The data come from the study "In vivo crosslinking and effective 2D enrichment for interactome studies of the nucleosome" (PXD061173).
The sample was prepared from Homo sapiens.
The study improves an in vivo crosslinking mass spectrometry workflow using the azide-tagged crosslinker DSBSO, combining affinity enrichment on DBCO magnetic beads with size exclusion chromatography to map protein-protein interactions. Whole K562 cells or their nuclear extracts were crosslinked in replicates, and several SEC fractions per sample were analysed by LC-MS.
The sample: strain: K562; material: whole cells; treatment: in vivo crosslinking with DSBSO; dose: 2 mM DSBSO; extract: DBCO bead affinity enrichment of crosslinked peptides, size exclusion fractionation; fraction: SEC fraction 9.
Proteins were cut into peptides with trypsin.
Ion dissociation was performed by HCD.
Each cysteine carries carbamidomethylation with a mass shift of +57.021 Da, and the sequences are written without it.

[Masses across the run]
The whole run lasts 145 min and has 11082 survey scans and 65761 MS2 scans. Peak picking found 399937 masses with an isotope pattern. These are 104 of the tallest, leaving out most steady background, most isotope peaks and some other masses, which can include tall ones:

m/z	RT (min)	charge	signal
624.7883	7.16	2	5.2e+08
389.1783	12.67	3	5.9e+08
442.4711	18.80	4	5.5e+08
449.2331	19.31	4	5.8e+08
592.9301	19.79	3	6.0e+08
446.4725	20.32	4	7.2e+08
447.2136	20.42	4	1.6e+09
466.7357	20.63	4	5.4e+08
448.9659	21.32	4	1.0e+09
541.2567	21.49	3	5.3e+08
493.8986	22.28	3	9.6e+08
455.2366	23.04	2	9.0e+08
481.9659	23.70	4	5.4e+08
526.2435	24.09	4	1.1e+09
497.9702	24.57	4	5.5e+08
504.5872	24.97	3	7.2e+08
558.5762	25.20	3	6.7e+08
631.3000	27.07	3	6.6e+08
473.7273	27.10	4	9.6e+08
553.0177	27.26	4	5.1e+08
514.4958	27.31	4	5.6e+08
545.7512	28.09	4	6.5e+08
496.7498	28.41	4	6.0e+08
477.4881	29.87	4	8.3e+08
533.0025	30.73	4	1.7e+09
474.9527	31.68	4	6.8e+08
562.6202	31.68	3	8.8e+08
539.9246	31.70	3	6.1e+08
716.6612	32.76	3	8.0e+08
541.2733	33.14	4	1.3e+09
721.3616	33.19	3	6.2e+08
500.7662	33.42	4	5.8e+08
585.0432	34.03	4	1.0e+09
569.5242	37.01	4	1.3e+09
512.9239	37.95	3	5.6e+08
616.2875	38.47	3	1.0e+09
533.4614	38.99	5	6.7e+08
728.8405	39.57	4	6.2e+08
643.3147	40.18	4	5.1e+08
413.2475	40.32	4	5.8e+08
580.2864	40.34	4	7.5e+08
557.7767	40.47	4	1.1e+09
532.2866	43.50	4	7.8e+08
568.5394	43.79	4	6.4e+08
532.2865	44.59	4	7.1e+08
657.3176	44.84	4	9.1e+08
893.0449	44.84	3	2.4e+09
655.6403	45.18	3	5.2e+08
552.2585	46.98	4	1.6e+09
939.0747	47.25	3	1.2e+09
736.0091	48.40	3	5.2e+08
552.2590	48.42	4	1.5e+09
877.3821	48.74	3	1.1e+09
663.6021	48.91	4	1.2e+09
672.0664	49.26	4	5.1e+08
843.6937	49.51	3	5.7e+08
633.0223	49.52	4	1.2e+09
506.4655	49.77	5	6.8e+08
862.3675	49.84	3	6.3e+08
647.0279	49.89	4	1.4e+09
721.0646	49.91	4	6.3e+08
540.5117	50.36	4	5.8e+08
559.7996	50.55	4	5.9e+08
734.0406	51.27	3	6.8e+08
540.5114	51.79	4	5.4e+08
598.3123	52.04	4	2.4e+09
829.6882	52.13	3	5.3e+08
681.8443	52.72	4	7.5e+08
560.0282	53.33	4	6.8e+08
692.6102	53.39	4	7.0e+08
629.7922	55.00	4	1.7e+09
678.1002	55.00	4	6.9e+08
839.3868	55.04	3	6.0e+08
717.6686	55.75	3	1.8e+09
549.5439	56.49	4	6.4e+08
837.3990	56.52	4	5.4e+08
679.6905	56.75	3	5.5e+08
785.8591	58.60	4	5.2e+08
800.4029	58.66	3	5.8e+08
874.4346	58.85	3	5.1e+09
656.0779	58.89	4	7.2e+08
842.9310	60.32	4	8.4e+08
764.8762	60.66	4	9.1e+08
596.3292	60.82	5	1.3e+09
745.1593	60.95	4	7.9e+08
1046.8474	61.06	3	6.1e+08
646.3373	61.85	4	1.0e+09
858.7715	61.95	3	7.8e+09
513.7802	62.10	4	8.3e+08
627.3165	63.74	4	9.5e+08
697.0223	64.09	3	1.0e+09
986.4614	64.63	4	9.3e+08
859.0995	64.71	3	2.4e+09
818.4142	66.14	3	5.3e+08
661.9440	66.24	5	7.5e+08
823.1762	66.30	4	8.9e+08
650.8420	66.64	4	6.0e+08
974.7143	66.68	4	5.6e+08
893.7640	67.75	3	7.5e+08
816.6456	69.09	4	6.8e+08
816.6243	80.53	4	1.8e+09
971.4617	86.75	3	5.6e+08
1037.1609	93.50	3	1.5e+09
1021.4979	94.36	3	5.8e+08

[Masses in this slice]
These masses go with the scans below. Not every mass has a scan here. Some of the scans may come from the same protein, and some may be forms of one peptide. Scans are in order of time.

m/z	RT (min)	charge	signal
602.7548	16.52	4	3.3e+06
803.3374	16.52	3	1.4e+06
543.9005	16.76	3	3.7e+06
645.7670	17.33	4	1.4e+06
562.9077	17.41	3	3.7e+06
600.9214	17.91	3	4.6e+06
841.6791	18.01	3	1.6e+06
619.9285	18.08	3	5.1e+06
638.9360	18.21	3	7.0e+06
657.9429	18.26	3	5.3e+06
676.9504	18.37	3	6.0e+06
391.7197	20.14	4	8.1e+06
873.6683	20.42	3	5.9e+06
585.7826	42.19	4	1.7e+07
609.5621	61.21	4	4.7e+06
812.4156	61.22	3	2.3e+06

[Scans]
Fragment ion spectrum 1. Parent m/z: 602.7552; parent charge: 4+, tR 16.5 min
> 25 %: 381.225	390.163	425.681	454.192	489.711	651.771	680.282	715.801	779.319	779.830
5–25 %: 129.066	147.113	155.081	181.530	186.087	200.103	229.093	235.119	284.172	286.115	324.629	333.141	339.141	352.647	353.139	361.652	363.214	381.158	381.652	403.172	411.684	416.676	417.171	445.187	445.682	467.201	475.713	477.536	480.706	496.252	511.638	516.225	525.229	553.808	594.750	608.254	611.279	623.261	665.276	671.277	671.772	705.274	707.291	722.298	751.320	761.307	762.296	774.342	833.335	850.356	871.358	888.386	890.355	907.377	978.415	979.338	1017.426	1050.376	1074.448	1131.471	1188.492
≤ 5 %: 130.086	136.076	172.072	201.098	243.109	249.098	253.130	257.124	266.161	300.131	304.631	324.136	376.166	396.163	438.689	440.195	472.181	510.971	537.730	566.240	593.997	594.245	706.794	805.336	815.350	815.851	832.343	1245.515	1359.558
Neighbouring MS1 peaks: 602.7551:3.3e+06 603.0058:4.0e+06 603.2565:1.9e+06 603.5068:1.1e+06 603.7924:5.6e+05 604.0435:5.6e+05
Annotation: 147.113 y1, 284.172 y2, 381.225 y3, 496.252 y4, 611.279 y5, 774.342 y6, 888.386 y7, 1017.426 y8, 1074.448 y9, 537.730 y9 2+, 1131.471 y10, 566.240 y10 2+, 1188.492 y11, 594.750 y11 2+, 1245.515 y12, 623.261 y12 2+, 651.771 y13 2+, 1359.558 y14, 680.282 y14 2+, 715.801 y15 2+, 477.536 y15 3+, 751.320 y16 2+, 779.830 y17 2+, 815.350 y18 2+, 608.254 b8, 304.631 b8 2+, 665.276 b9, 333.141 b9 2+, 722.298 b10, 361.652 b10 2+, 779.319 b11, 390.163 b11 2+, 850.356 b12, 425.681 b12 2+, 907.377 b13, 454.192 b13 2+, 978.415 b14, 489.711 b14 2+, 525.229 b15 2+, 130.086 y1-NH3, 266.161 y2-H2O, 363.214 y3-H2O, 871.358 y7-NH3, 671.277 y14-H2O 2+, 671.772 y14-NH3 2+, 706.794 y15-H2O 2+, 707.291 y15-NH3 2+, 249.098 b2-NH3, 324.136 b9-H2O 2+, 324.629 b9-NH3 2+, 705.274 b10-NH3, 352.647 b10-H2O 2+, 353.139 b10-NH3 2+, 761.307 b11-H2O, 762.296 b11-NH3, 381.158 b11-H2O 2+, 381.652 b11-NH3 2+, 832.343 b12-H2O, 833.335 b12-NH3, 416.676 b12-H2O 2+, 417.171 b12-NH3 2+, 890.355 b13-NH3, 445.187 b13-H2O 2+, 445.682 b13-NH3 2+, 480.706 b14-H2O 2+, 516.225 b15-H2O 2+, 129.066 int. GA, 172.072 int. GGG, 186.087 int. GGA, 200.103 int. AGA, 229.093 int. GGGG, 235.119 int. PH, 243.109 int. GGGA, 257.124 int. GAGA, 136.076 imm(Y), 815.851 y18 2+ isotope
Hits:
1. QHGGGGGGGGGAGAAGGGGGGENYDDPHK - 99%

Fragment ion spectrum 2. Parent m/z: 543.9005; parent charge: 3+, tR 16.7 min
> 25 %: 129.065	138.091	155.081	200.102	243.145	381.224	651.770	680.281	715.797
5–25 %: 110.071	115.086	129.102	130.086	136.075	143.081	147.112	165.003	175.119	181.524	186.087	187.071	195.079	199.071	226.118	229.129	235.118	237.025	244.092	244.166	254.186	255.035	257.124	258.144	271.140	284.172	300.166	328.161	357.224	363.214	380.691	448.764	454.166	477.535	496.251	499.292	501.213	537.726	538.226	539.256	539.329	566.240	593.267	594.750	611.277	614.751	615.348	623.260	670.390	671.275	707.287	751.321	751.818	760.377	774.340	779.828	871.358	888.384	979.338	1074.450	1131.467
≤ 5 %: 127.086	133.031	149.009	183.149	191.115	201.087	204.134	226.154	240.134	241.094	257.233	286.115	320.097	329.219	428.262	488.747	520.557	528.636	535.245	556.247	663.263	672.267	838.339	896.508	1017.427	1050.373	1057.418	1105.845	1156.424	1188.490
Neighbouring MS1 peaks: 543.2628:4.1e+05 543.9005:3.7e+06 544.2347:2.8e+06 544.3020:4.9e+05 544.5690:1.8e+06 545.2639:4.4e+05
Relative to scan 1, the neutral mass is about 778.31 Da lighter. Shared peaks include that scan's y11 2+, y12 2+, y13 2+, y14 2+, y15 2+, y15 3+, y16 2+ and y17 2+. Shifted by that mass: that scan's b13 to 129.065 (b2 here), b14 to 200.102 (b3 here).
Annotation: 147.112 y1, 284.172 y2, 381.224 y3, 191.115 y3 2+, 496.251 y4, 611.277 y5, 774.340 y6, 888.384 y7, 1017.427 y8, 1074.450 y9, 537.726 y9 2+, 1131.467 y10, 566.240 y10 2+, 1188.490 y11, 594.750 y11 2+, 623.260 y12 2+, 651.770 y13 2+, 680.281 y14 2+, 715.797 y15 2+, 477.535 y15 3+, 751.321 y16 2+, 501.213 y16 3+, 779.828 y17 2+, 129.065 b2, 200.102 b3, 271.140 b4, 328.161 b5, 556.247 b9, 129.102 y1-H2O, 130.086 y1-NH3, 363.214 y3-H2O, 593.267 y5-H2O, 871.358 y7-NH3, 1057.418 y9-NH3, 614.751 y12-NH3 2+, 671.275 y14-H2O 2+, 707.287 y15-NH3 2+, 838.339 b12-H2O, 243.145 a4, 300.166 a5, 538.226 prec-NH3 3+, 115.086 int. AA-CO, 143.081 int. AA, 186.087 int. AGG, 187.071 int. GE, 235.118 int. PH, 244.092 int. EN, 257.124 int. GAAG, 110.071 imm(H), 136.075 imm(Y), 751.818 y16 2+ isotope
Hits:
1. AGAAGGGGGGENYDDPHK - 99%

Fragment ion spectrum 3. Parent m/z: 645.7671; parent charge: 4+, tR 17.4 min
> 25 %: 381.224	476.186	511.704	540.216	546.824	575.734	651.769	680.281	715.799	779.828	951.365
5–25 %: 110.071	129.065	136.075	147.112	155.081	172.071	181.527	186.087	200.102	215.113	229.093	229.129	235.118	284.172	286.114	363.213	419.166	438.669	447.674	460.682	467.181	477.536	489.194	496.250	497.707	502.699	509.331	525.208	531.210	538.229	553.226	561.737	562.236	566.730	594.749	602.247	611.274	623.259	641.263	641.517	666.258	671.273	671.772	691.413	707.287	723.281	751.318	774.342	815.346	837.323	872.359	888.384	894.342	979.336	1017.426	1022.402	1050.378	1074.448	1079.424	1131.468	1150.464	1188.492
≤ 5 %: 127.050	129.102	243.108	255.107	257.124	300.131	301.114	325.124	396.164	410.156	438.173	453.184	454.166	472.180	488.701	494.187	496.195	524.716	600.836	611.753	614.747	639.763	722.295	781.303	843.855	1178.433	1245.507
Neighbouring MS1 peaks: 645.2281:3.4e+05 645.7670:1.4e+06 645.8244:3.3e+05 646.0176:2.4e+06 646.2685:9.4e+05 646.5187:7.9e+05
Compared with scan 1, the neutral mass is about 172.05 Da heavier. Recurring here: that scan's y12 2+, y13 2+, y14 2+, y15 2+, y15 3+, y16 2+, y17 2+ and y18 2+. Moved by the same mass, divided by the ion's charge: scan 1's b9 to 837.323 (b11 here), b9 2+ to 419.166 (b11 2+ here), b10 to 894.342 (b12 here), b10 2+ to 447.674 (b12 2+ here), b11 to 951.365 (b13 here).
Annotation: 147.112 y1, 284.172 y2, 381.224 y3, 496.250 y4, 611.274 y5, 774.342 y6, 888.384 y7, 1017.426 y8, 1074.448 y9, 1131.468 y10, 1188.492 y11, 594.749 y11 2+, 1245.507 y12, 623.259 y12 2+, 651.769 y13 2+, 680.281 y14 2+, 715.799 y15 2+, 477.536 y15 3+, 751.318 y16 2+, 779.828 y17 2+, 815.346 y18 2+, 843.855 y19 2+, 301.114 b3, 438.173 b4, 666.258 b8, 723.281 b9, 837.323 b11, 419.166 b11 2+, 894.342 b12, 447.674 b12 2+, 951.365 b13, 476.186 b13 2+, 1022.402 b14, 511.704 b14 2+, 1079.424 b15, 540.216 b15 2+, 1150.464 b16, 575.734 b16 2+, 639.763 b18 2+, 129.102 y1-H2O, 363.213 y3-H2O, 614.747 y12-NH3 2+, 671.273 y14-H2O 2+, 671.772 y14-NH3 2+, 707.287 y15-NH3 2+, 410.156 b11-H2O 2+, 438.669 b12-H2O 2+, 467.181 b13-H2O 2+, 502.699 b14-H2O 2+, 531.210 b15-H2O 2+, 566.730 b16-H2O 2+, 602.247 b17-H2O 2+, 641.263 prec-H2O 4+, 129.065 int. GA, 172.071 int. GGG, 186.087 int. GGA, 200.102 int. AGA, 229.093 int. GGGG, 235.118 int. PH, 243.108 int. GGGA, 257.124 int. GAGA, 110.071 imm(H), 136.075 imm(Y), 641.517 prec-H2O 4+ isotope
Hits:
1. GDQHGGGGGGGGGAGAAGGGGGGENYDDPHK - 99%

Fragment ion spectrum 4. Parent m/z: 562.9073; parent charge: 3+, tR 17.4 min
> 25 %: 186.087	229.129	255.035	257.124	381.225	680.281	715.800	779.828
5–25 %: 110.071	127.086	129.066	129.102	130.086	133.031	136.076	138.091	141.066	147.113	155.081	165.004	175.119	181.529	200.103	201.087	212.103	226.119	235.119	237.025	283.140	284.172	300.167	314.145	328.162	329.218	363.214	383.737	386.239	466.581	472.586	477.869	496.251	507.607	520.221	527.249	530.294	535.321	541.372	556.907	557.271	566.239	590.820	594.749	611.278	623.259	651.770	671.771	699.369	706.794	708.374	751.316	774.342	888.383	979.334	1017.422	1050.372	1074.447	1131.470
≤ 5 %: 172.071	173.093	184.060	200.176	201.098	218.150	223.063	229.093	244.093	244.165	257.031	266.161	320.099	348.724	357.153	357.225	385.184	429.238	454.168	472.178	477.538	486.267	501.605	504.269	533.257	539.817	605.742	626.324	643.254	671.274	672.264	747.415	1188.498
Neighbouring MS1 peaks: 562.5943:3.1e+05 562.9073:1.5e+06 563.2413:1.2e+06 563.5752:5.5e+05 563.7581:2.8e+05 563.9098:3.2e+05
Compared with scan 2, this peptide measures about 57.02 Da heavier. Recurring here: that scan's y11, y11 2+, y12 2+, y13 2+, y14 2+, y15 2+, y16 2+ and y17 2+. Moved by the same mass, divided by the ion's charge: scan 2's b2 to 186.087 (b3 here), b3 to 257.124 (b4 here), b4 to 328.162 (b5 here), b5 to 385.184 (b6 here), y16 3+ to 520.221 (y17 3+ here).
Annotation: 147.113 y1, 284.172 y2, 381.225 y3, 496.251 y4, 611.278 y5, 774.342 y6, 888.383 y7, 1017.422 y8, 1074.447 y9, 1131.470 y10, 566.239 y10 2+, 1188.498 y11, 594.749 y11 2+, 623.259 y12 2+, 651.770 y13 2+, 680.281 y14 2+, 715.800 y15 2+, 751.316 y16 2+, 779.828 y17 2+, 520.221 y17 3+, 129.066 b2, 186.087 b3, 257.124 b4, 328.162 b5, 385.184 b6, 129.102 y1-H2O, 130.086 y1-NH3, 266.161 y2-H2O, 363.214 y3-H2O, 643.254 y13-NH3 2+, 671.274 y14-H2O 2+, 671.771 y14-NH3 2+, 706.794 y15-H2O 2+, 229.129 a4, 300.167 a5, 556.907 prec-H2O 3+, 172.071 int. GGG, 200.103 int. AGA, 229.093 int. GGGG, 235.119 int. PH, 244.093 int. EN, 110.071 imm(H), 136.076 imm(Y)
Hits:
1. GAGAAGGGGGGENYDDPHK - 99%

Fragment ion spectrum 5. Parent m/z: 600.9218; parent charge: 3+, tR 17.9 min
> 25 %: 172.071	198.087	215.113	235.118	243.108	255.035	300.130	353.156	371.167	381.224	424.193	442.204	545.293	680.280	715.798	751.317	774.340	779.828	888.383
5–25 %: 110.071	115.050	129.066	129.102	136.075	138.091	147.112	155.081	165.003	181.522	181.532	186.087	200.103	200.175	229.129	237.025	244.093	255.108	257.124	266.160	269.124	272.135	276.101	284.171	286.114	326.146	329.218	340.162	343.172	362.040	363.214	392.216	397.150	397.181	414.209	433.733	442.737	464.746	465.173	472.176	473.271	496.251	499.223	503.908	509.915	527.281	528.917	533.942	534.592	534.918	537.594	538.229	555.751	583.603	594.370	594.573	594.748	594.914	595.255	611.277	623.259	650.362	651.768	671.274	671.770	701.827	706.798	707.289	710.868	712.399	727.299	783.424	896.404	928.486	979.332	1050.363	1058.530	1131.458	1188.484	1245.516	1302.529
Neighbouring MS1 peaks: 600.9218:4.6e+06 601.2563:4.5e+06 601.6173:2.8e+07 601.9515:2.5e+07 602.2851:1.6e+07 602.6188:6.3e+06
Relative to scan 4, the neutral mass is about 114.04 Da heavier. The peaks in common include scan 4's y11, y11 2+, y12 2+, y13 2+, y14 2+, y15 2+, y16 2+ and y17 2+. Moved by the same mass: scan 4's b2 to 243.108 (b4 here), b3 to 300.130 (b5 here), b4 to 371.167 (b6 here), b5 to 442.204 (b7 here), b6 to 499.223 (b8 here).
Annotation: 147.112 y1, 284.171 y2, 381.224 y3, 496.251 y4, 611.277 y5, 774.340 y6, 888.383 y7, 1131.458 y10, 1188.484 y11, 594.748 y11 2+, 1245.516 y12, 623.259 y12 2+, 1302.529 y13, 651.768 y13 2+, 680.280 y14 2+, 715.798 y15 2+, 751.317 y16 2+, 779.828 y17 2+, 115.050 b2, 172.071 b3, 243.108 b4, 300.130 b5, 371.167 b6, 442.204 b7, 499.223 b8, 129.102 y1-H2O, 266.160 y2-H2O, 363.214 y3-H2O, 671.274 y14-H2O 2+, 671.770 y14-NH3 2+, 706.798 y15-H2O 2+, 707.289 y15-NH3 2+, 353.156 b6-H2O, 424.193 b7-H2O, 215.113 a4, 272.135 a5, 343.172 a6, 414.209 a7, 594.914 prec-H2O 3+, 129.066 int. GA, 186.087 int. GGA, 200.103 int. AGA, 235.118 int. PH, 244.093 int. EN, 257.124 int. GAGA, 465.173 int. DDPH, 110.071 imm(H), 136.075 imm(Y)
Hits:
1. GGGAGAAGGGGGGENYDDPHK - 99%

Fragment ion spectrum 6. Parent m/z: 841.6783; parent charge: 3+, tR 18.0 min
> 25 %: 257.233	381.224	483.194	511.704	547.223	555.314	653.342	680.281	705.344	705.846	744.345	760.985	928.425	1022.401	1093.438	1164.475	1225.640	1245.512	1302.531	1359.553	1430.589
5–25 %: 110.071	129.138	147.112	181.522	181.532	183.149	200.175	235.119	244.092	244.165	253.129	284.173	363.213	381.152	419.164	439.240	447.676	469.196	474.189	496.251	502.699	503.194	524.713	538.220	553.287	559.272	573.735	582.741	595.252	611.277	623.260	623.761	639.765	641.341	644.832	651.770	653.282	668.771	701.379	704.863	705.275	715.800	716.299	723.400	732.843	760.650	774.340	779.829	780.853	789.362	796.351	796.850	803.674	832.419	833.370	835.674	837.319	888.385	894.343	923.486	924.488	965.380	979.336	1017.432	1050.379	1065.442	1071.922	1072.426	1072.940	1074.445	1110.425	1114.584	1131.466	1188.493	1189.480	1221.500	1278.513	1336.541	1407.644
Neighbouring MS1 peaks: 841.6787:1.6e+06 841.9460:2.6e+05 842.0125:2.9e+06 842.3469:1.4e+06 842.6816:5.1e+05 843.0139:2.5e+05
Against scan 3, this peptide measures about 57.03 Da lighter. Recurring here: scan 3's y10, y11, y12, y12 2+, y13 2+, y14 2+, y15 2+ and y17 2+. Shifted by that mass, divided by the ion's charge: that scan's b3 to 244.092 (b2 here), b4 to 381.152 (b3 here), b12 to 837.319 (b11 here), b12 2+ to 419.164 (b11 2+ here), b13 to 894.343 (b12 here).
Annotation: 147.112 y1, 284.173 y2, 381.224 y3, 496.251 y4, 611.277 y5, 774.340 y6, 888.385 y7, 1017.432 y8, 1074.445 y9, 1131.466 y10, 1188.493 y11, 1245.512 y12, 623.260 y12 2+, 1302.531 y13, 651.770 y13 2+, 1359.553 y14, 680.281 y14 2+, 1430.589 y15, 715.800 y15 2+, 779.829 y17 2+, 760.650 y28 3+, 244.092 b2, 381.152 b3, 837.319 b11, 419.164 b11 2+, 894.343 b12, 447.676 b12 2+, 965.380 b13, 483.194 b13 2+, 1022.401 b14, 511.704 b14 2+, 1093.438 b15, 547.223 b15 2+, 1164.475 b16, 582.741 b16 2+, 1221.500 b17, 1278.513 b18, 639.765 b18 2+, 363.213 y3-H2O, 705.275 b9-H2O, 474.189 b13-H2O 2+, 502.699 b14-H2O 2+, 503.194 b14-NH3 2+, 538.220 b15-H2O 2+, 573.735 b16-H2O 2+, 1065.442 a15, 835.674 prec-H2O 3+, 235.119 int. PH, 110.071 imm(H), 623.761 y12 2+ isotope, 716.299 y15 2+ isotope, 760.985 y28 3+ isotope
Hits:
1. DQHGGGGGGGGGAGAAGGGGGGENYDDPHK - 99%

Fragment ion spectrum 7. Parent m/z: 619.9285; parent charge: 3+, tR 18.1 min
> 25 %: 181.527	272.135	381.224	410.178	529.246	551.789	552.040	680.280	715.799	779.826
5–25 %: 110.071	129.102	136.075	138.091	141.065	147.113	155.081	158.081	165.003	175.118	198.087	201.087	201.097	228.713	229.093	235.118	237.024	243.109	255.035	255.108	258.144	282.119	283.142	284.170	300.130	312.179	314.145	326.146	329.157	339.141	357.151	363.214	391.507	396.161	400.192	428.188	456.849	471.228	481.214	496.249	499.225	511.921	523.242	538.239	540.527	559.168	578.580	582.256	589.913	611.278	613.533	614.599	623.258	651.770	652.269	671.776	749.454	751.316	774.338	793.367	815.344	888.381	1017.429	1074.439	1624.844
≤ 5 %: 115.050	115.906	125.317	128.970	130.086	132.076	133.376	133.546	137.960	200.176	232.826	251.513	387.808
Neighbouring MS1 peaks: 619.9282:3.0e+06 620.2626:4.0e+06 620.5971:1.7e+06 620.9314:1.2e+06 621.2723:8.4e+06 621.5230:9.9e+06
Against scan 5, the neutral mass is about 57.02 Da heavier. The peaks in common include that scan's y6, y7, y12 2+, y13 2+, y14 2+, y15 2+, y16 2+ and y17 2+. Shifted by that mass: that scan's b3 to 229.093 (b4 here), b4 to 300.130 (b5 here), b5 to 357.151 (b6 here), b6 to 428.188 (b7 here), b7 to 499.225 (b8 here).
Annotation: 147.113 y1, 284.170 y2, 381.224 y3, 496.249 y4, 611.278 y5, 774.338 y6, 888.381 y7, 1017.429 y8, 1074.439 y9, 623.258 y12 2+, 651.770 y13 2+, 680.280 y14 2+, 715.799 y15 2+, 751.316 y16 2+, 779.826 y17 2+, 815.344 y18 2+, 115.050 b2, 229.093 b4, 300.130 b5, 357.151 b6, 428.188 b7, 499.225 b8, 129.102 y1-H2O, 130.086 y1-NH3, 363.214 y3-H2O, 282.119 b5-H2O, 339.141 b6-H2O, 410.178 b7-H2O, 481.214 b8-H2O, 538.239 b9-H2O, 201.097 a4, 272.135 a5, 329.157 a6, 400.192 a7, 471.228 a8, 235.118 int. PH, 243.109 int. GGGA, 110.071 imm(H), 136.075 imm(Y), 652.269 y13 2+ isotope
Hits:
1. GGGGAGAAGGGGGGENYDDPHK - 99%

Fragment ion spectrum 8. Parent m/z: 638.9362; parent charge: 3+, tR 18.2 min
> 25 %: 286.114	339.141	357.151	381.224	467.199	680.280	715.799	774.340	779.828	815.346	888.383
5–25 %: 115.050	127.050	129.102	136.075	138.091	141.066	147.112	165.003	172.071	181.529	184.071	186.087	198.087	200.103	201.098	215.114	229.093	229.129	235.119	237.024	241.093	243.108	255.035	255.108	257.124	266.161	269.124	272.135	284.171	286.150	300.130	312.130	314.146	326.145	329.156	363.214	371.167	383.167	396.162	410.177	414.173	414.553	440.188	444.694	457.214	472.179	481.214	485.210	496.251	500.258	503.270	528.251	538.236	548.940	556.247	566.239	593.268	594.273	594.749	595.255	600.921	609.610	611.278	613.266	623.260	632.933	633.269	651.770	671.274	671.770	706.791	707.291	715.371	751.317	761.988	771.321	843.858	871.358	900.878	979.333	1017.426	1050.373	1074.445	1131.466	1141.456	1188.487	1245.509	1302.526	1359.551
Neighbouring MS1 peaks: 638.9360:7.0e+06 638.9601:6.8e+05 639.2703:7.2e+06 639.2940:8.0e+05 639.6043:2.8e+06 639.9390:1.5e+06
Relative to scan 7, this peptide measures about 57.02 Da heavier. The peaks in common include that scan's y9, y12 2+, y13 2+, y14 2+, y15 2+, y16 2+, y17 2+ and y18 2+. Moved by the same mass: that scan's b5 to 357.151 (b6 here), b6 to 414.173 (b7 here), b7 to 485.210 (b8 here), b8 to 556.247 (b9 here).
Annotation: 147.112 y1, 284.171 y2, 381.224 y3, 496.251 y4, 611.278 y5, 774.340 y6, 888.383 y7, 444.694 y7 2+, 1017.426 y8, 1074.445 y9, 1131.466 y10, 566.239 y10 2+, 1188.487 y11, 594.749 y11 2+, 1245.509 y12, 623.260 y12 2+, 1302.526 y13, 651.770 y13 2+, 1359.551 y14, 680.280 y14 2+, 715.799 y15 2+, 751.317 y16 2+, 779.828 y17 2+, 815.346 y18 2+, 843.858 y19 2+, 900.878 y21 2+, 600.921 y21 3+, 115.050 b2, 172.071 b3, 229.093 b4, 286.114 b5, 357.151 b6, 414.173 b7, 485.210 b8, 556.247 b9, 613.266 b10, 1141.456 b17, 129.102 y1-H2O, 266.161 y2-H2O, 363.214 y3-H2O, 593.268 y5-H2O, 871.358 y7-NH3, 671.274 y14-H2O 2+, 671.770 y14-NH3 2+, 706.791 y15-H2O 2+, 707.291 y15-NH3 2+, 771.321 y17-NH3 2+, 339.141 b6-H2O, 396.162 b7-H2O, 467.199 b8-H2O, 538.236 b9-H2O, 595.255 b10-H2O, 201.098 a4, 329.156 a6, 457.214 a8, 528.251 a9, 632.933 prec-H2O 3+, 186.087 int. GGA, 200.103 int. AGA, 235.119 int. PH, 243.108 int. GGGA, 257.124 int. GAGA, 136.075 imm(Y), 633.269 prec-H2O 3+ isotope
Hits:
1. GGGGGAGAAGGGGGGENYDDPHK - 99%

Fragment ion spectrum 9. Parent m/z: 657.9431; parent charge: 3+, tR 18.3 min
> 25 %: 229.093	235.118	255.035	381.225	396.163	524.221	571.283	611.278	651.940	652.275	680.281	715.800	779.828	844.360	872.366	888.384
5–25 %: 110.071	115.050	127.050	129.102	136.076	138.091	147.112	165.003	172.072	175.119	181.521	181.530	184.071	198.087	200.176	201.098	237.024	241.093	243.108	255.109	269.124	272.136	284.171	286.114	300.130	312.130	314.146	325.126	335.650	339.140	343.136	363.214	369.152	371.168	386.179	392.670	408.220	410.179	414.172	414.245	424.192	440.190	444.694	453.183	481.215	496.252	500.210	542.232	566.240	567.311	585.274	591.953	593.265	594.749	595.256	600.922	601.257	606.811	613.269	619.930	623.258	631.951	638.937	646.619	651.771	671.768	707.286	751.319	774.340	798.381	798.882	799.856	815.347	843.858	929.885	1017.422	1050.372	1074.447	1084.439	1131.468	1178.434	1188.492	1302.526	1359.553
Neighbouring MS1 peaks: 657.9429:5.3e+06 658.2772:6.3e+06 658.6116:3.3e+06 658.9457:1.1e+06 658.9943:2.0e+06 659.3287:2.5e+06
Relative to scan 8, the neutral mass is about 57.02 Da heavier. Recurring here: scan 8's y14, y14 2+, y15 2+, y16 2+, y17 2+, y18 2+, y19 2+ and y21 3+. Moved by the same mass: scan 8's b6 to 414.172 (b7 here), b8 to 542.232 (b9 here), b9 to 613.269 (b10 here).
Annotation: 147.112 y1, 284.171 y2, 381.225 y3, 496.252 y4, 611.278 y5, 774.340 y6, 888.384 y7, 444.694 y7 2+, 1017.422 y8, 1074.447 y9, 1131.468 y10, 566.240 y10 2+, 1188.492 y11, 594.749 y11 2+, 623.258 y12 2+, 1302.526 y13, 651.771 y13 2+, 1359.553 y14, 680.281 y14 2+, 715.800 y15 2+, 751.319 y16 2+, 779.828 y17 2+, 815.347 y18 2+, 843.858 y19 2+, 872.366 y20 2+, 600.922 y21 3+, 619.930 y22 3+, 638.937 y23 3+, 115.050 b2, 172.072 b3, 229.093 b4, 286.114 b5, 343.136 b6, 414.172 b7, 542.232 b9, 613.269 b10, 1084.439 b17, 129.102 y1-H2O, 363.214 y3-H2O, 593.265 y5-H2O, 500.210 y8-H2O 2+, 671.768 y14-NH3 2+, 707.286 y15-NH3 2+, 325.126 b6-H2O, 396.163 b7-H2O, 453.183 b8-H2O, 524.221 b9-H2O, 595.256 b10-H2O, 201.098 a4, 386.179 a7, 585.274 a10, 651.940 prec-H2O 3+, 235.118 int. PH, 243.108 int. GGGA, 110.071 imm(H), 136.076 imm(Y), 601.257 y21 3+ isotope, 652.275 prec-H2O 3+ isotope, 844.360 y19 2+ isotope
Hits:
1. GGGGGGAGAAGGGGGGENYDDPHK - 99%

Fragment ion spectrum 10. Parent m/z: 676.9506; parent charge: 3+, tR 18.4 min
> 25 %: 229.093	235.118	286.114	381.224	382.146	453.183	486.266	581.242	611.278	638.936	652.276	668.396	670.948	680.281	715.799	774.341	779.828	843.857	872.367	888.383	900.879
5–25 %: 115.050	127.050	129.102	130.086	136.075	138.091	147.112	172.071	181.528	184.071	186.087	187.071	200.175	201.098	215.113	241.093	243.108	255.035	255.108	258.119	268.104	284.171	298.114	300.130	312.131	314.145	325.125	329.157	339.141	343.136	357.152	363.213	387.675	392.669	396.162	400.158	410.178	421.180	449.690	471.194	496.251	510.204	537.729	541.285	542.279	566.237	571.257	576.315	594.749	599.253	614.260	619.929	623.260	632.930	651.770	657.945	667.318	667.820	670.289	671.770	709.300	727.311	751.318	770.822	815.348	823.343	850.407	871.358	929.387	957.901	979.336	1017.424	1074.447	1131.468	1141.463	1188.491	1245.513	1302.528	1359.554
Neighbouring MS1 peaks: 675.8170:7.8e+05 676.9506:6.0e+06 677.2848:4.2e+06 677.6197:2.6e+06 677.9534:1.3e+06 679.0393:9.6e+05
Against scan 9, this peptide measures about 57.02 Da heavier. Recurring here: scan 9's y15 2+, y16 2+, y17 2+, y18 2+, y19 2+, y20 2+, y22 3+ and y23 3+. Shifted by that mass: that scan's b7 to 471.194 (b8 here), b9 to 599.253 (b10 here), b10 to 670.289 (b11 here), b17 to 1141.463 (b18 here).
Annotation: 147.112 y1, 284.171 y2, 381.224 y3, 496.251 y4, 611.278 y5, 774.341 y6, 387.675 y6 2+, 888.383 y7, 1017.424 y8, 1074.447 y9, 537.729 y9 2+, 1131.468 y10, 566.237 y10 2+, 1188.491 y11, 594.749 y11 2+, 1245.513 y12, 623.260 y12 2+, 1302.528 y13, 651.770 y13 2+, 1359.554 y14, 680.281 y14 2+, 715.799 y15 2+, 751.318 y16 2+, 779.828 y17 2+, 815.348 y18 2+, 843.857 y19 2+, 872.367 y20 2+, 900.879 y21 2+, 929.387 y22 2+, 619.929 y22 3+, 957.901 y23 2+, 638.936 y23 3+, 657.945 y24 3+, 115.050 b2, 172.071 b3, 229.093 b4, 286.114 b5, 343.136 b6, 400.158 b7, 471.194 b8, 599.253 b10, 670.289 b11, 727.311 b12, 1141.463 b18, 129.102 y1-H2O, 130.086 y1-NH3, 363.213 y3-H2O, 871.358 y7-NH3, 614.260 y12-H2O 2+, 671.770 y14-NH3 2+, 770.822 y17-H2O 2+, 268.104 b5-H2O, 325.125 b6-H2O, 382.146 b7-H2O, 453.183 b8-H2O, 510.204 b9-H2O, 581.242 b10-H2O, 652.276 b11-H2O, 709.300 b12-H2O, 823.343 b14-H2O, 201.098 a4, 258.119 a5, 571.257 a10, 670.948 prec-H2O 3+, 186.087 int. GGA, 187.071 int. GE, 235.118 int. PH, 243.108 int. GGGA, 136.075 imm(Y)
Hits:
1. GGGGGGGAGAAGGGGGGENYDDPHK - 99%

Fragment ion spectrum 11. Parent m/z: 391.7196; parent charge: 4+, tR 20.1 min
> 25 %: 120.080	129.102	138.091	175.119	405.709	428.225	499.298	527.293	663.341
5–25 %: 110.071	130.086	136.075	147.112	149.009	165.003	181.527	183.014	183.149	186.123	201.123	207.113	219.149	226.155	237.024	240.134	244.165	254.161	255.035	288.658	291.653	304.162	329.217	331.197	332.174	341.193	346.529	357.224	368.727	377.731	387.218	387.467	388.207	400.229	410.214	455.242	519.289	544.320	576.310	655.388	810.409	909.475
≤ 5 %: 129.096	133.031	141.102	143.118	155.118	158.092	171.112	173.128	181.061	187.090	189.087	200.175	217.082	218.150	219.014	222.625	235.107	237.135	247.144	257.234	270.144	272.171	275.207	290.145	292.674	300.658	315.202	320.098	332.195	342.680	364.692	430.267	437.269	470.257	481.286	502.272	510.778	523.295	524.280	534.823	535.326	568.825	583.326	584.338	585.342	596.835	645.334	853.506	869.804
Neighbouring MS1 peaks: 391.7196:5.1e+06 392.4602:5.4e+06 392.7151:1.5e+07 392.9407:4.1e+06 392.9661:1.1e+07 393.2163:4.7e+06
Annotation: 175.119 y1, 304.162 y2, 519.289 y4, 576.310 y5, 288.658 y5 2+, 663.341 y6, 332.174 y6 2+, 810.409 y7, 405.709 y7 2+, 909.475 y8, 455.242 y8 2+, 346.529 y9 3+, 568.825 y10 2+, 254.161 b2, 341.193 b3, 428.225 b4, 527.293 b5, 655.388 b6, 377.731 b7 2+, 523.295 b10 2+, 158.092 y1-NH3, 645.334 y6-H2O, 510.778 y9-NH3 2+, 237.135 b2-NH3, 410.214 b4-H2O, 368.727 b7-H2O 2+, 400.229 a4, 499.298 a5, 387.218 prec-H2O 4+, 387.467 prec-NH3 4+, 186.123 int. GK, 189.087 int. SE-CO, 207.113 int. FS-CO, 217.082 int. SE, 219.149 int. VF-CO, 235.107 int. FS, 247.144 int. VF, 315.202 int. SVK, 120.080 imm(F)
Hits:
1. RPSSVKVFSGKSER - 99%

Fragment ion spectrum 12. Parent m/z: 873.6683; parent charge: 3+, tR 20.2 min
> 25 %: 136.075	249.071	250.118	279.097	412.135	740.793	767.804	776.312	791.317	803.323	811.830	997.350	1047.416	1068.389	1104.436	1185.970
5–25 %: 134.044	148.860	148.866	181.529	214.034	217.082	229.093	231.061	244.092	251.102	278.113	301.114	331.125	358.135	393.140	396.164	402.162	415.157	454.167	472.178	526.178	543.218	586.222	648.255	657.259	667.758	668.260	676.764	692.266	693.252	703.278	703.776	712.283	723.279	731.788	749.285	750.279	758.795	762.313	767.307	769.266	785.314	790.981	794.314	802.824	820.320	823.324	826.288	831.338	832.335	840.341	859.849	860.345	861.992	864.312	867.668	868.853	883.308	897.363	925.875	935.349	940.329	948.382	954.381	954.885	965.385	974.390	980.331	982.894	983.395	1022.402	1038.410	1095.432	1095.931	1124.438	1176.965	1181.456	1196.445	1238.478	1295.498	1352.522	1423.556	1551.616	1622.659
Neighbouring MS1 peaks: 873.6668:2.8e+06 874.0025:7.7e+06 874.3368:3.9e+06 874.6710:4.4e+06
Annotation: 134.044 y1, 249.071 y2, 412.135 y3, 526.178 y4, 769.266 y7, 826.288 y8, 883.308 y9, 940.329 y10, 997.350 y11, 1068.389 y12, 1196.445 y14, 217.082 b2, 331.125 b3, 402.162 b4, 1124.438 b13, 1181.456 b14, 1238.478 b15, 1295.498 b16, 648.255 b16 2+, 1352.522 b17, 676.764 b17 2+, 1423.556 b18, 712.283 b18 2+, 740.793 b19 2+, 1551.616 b20, 776.312 b20 2+, 1622.659 b21, 811.830 b21 2+, 840.341 b22 2+, 868.853 b23 2+, 897.363 b24 2+, 925.875 b25 2+, 954.381 b26 2+, 982.894 b27 2+, 1047.416 b28 2+, 1104.436 b29 2+, 1185.970 b30 2+, 231.061 y2-H2O, 980.331 y11-NH3, 667.758 b17-H2O 2+, 703.278 b18-H2O 2+, 703.776 b18-NH3 2+, 731.788 b19-H2O 2+, 767.307 b20-H2O 2+, 767.804 b20-NH3 2+, 802.824 b21-H2O 2+, 803.323 b21-NH3 2+, 831.338 b22-H2O 2+, 859.849 b23-H2O 2+, 860.345 b23-NH3 2+, 974.390 b27-NH3 2+, 1038.410 b28-H2O 2+, 1095.432 b29-H2O 2+, 1095.931 b29-NH3 2+, 1176.965 b30-H2O 2+, 867.668 prec-H2O 3+, 229.093 int. GGGG, 244.092 int. DQ, 250.118 int. NY-CO, 251.102 int. YD-CO, 278.113 int. NY, 279.097 int. YD, 301.114 int. DNA, 358.135 int. DNAG, 393.140 int. NYD, 136.075 imm(Y), 954.885 b26 2+ isotope, 983.395 b27 2+ isotope
Hits:
1. TDNAGDQHGGGGGGGGGAGAAGGGGGGENYDD - 99%

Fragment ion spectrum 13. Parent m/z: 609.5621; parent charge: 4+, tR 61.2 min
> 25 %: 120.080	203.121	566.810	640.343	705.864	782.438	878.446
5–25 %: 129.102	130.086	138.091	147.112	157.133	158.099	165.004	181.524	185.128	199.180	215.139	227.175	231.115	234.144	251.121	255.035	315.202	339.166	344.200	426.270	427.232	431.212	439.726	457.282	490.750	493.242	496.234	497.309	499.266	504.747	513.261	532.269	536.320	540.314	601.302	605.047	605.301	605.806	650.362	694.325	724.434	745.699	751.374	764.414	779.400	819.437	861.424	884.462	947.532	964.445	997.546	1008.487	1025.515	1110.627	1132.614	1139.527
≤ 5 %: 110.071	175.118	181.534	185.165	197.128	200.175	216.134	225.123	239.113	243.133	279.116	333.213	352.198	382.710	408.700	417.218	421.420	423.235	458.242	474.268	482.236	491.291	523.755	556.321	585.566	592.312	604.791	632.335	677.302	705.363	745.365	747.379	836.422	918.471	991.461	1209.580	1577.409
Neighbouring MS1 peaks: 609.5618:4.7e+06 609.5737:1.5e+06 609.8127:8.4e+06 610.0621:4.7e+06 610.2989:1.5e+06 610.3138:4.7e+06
Annotation: 147.112 y1, 234.144 y2, 333.213 y3, 493.242 y4, 592.312 y5, 819.437 y7, 947.532 y8, 474.268 y8 2+, 1132.614 y10, 566.810 y10 2+, 640.343 y11 2+, 427.232 y11 3+, 705.864 y12 2+, 779.400 y13 2+, 836.422 y14 2+, 185.128 b2, 423.235 b4, 536.320 b5, 650.362 b6, 878.446 b8, 439.726 b8 2+, 1025.515 b9, 513.261 b9 2+, 129.102 y1-H2O, 130.086 y1-NH3, 216.134 y2-H2O, 315.202 y3-H2O, 747.379 b7-NH3, 861.424 b8-NH3, 431.212 b8-NH3 2+, 1008.487 b9-NH3, 504.747 b9-NH3 2+, 1139.527 b10-NH3, 157.133 a2, 605.301 prec-NH3 4+, 197.128 int. IT-H2O, 215.139 int. IT, 239.113 int. TH, 251.121 int. FM-CO, 279.116 int. FM, 352.198 int. ITH, 110.071 imm(H), 120.080 imm(F)
Hits:
1. AITHLNNNFMFGQKLNVCVSK - 99%

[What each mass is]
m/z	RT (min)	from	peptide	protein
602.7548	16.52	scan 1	QHGGGGGGGGGAGAAGGGGGGENYDDPHK	HNRNPL
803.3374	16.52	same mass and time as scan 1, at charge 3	QHGGGGGGGGGAGAAGGGGGGENYDDPHK	HNRNPL
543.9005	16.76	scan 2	AGAAGGGGGGENYDDPHK	HNRNPL
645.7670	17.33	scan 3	GDQHGGGGGGGGGAGAAGGGGGGENYDDPHK	HNRNPL
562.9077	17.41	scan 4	GAGAAGGGGGGENYDDPHK	HNRNPL
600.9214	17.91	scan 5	GGGAGAAGGGGGGENYDDPHK	HNRNPL
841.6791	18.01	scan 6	DQHGGGGGGGGGAGAAGGGGGGENYDDPHK	HNRNPL
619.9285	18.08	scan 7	GGGGAGAAGGGGGGENYDDPHK	HNRNPL
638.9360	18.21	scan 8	GGGGGAGAAGGGGGGENYDDPHK	HNRNPL
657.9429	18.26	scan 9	GGGGGGAGAAGGGGGGENYDDPHK	HNRNPL
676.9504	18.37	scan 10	GGGGGGGAGAAGGGGGGENYDDPHK	HNRNPL
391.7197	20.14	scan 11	RPSSVKVFSGKSER	HNRNPL
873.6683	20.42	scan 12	TDNAGDQHGGGGGGGGGAGAAGGGGGGENYDD	HNRNPL
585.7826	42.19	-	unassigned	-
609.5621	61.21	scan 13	AITHLNNNFMFGQKLNVCVSK	HNRNPL
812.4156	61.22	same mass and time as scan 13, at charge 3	AITHLNNNFMFGQKLNVCVSK	HNRNPL

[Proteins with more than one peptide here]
- Scans 1, 2, 3, 4, 5, 6, 7, 8, 9, 10, 11, 12 and 13: 13 peptides of Heterogeneous nuclear ribonucleoprotein L (HNRNPL, P14866). These scans cover residues 63-97, 435-455 and 528-541 of its 589 residues.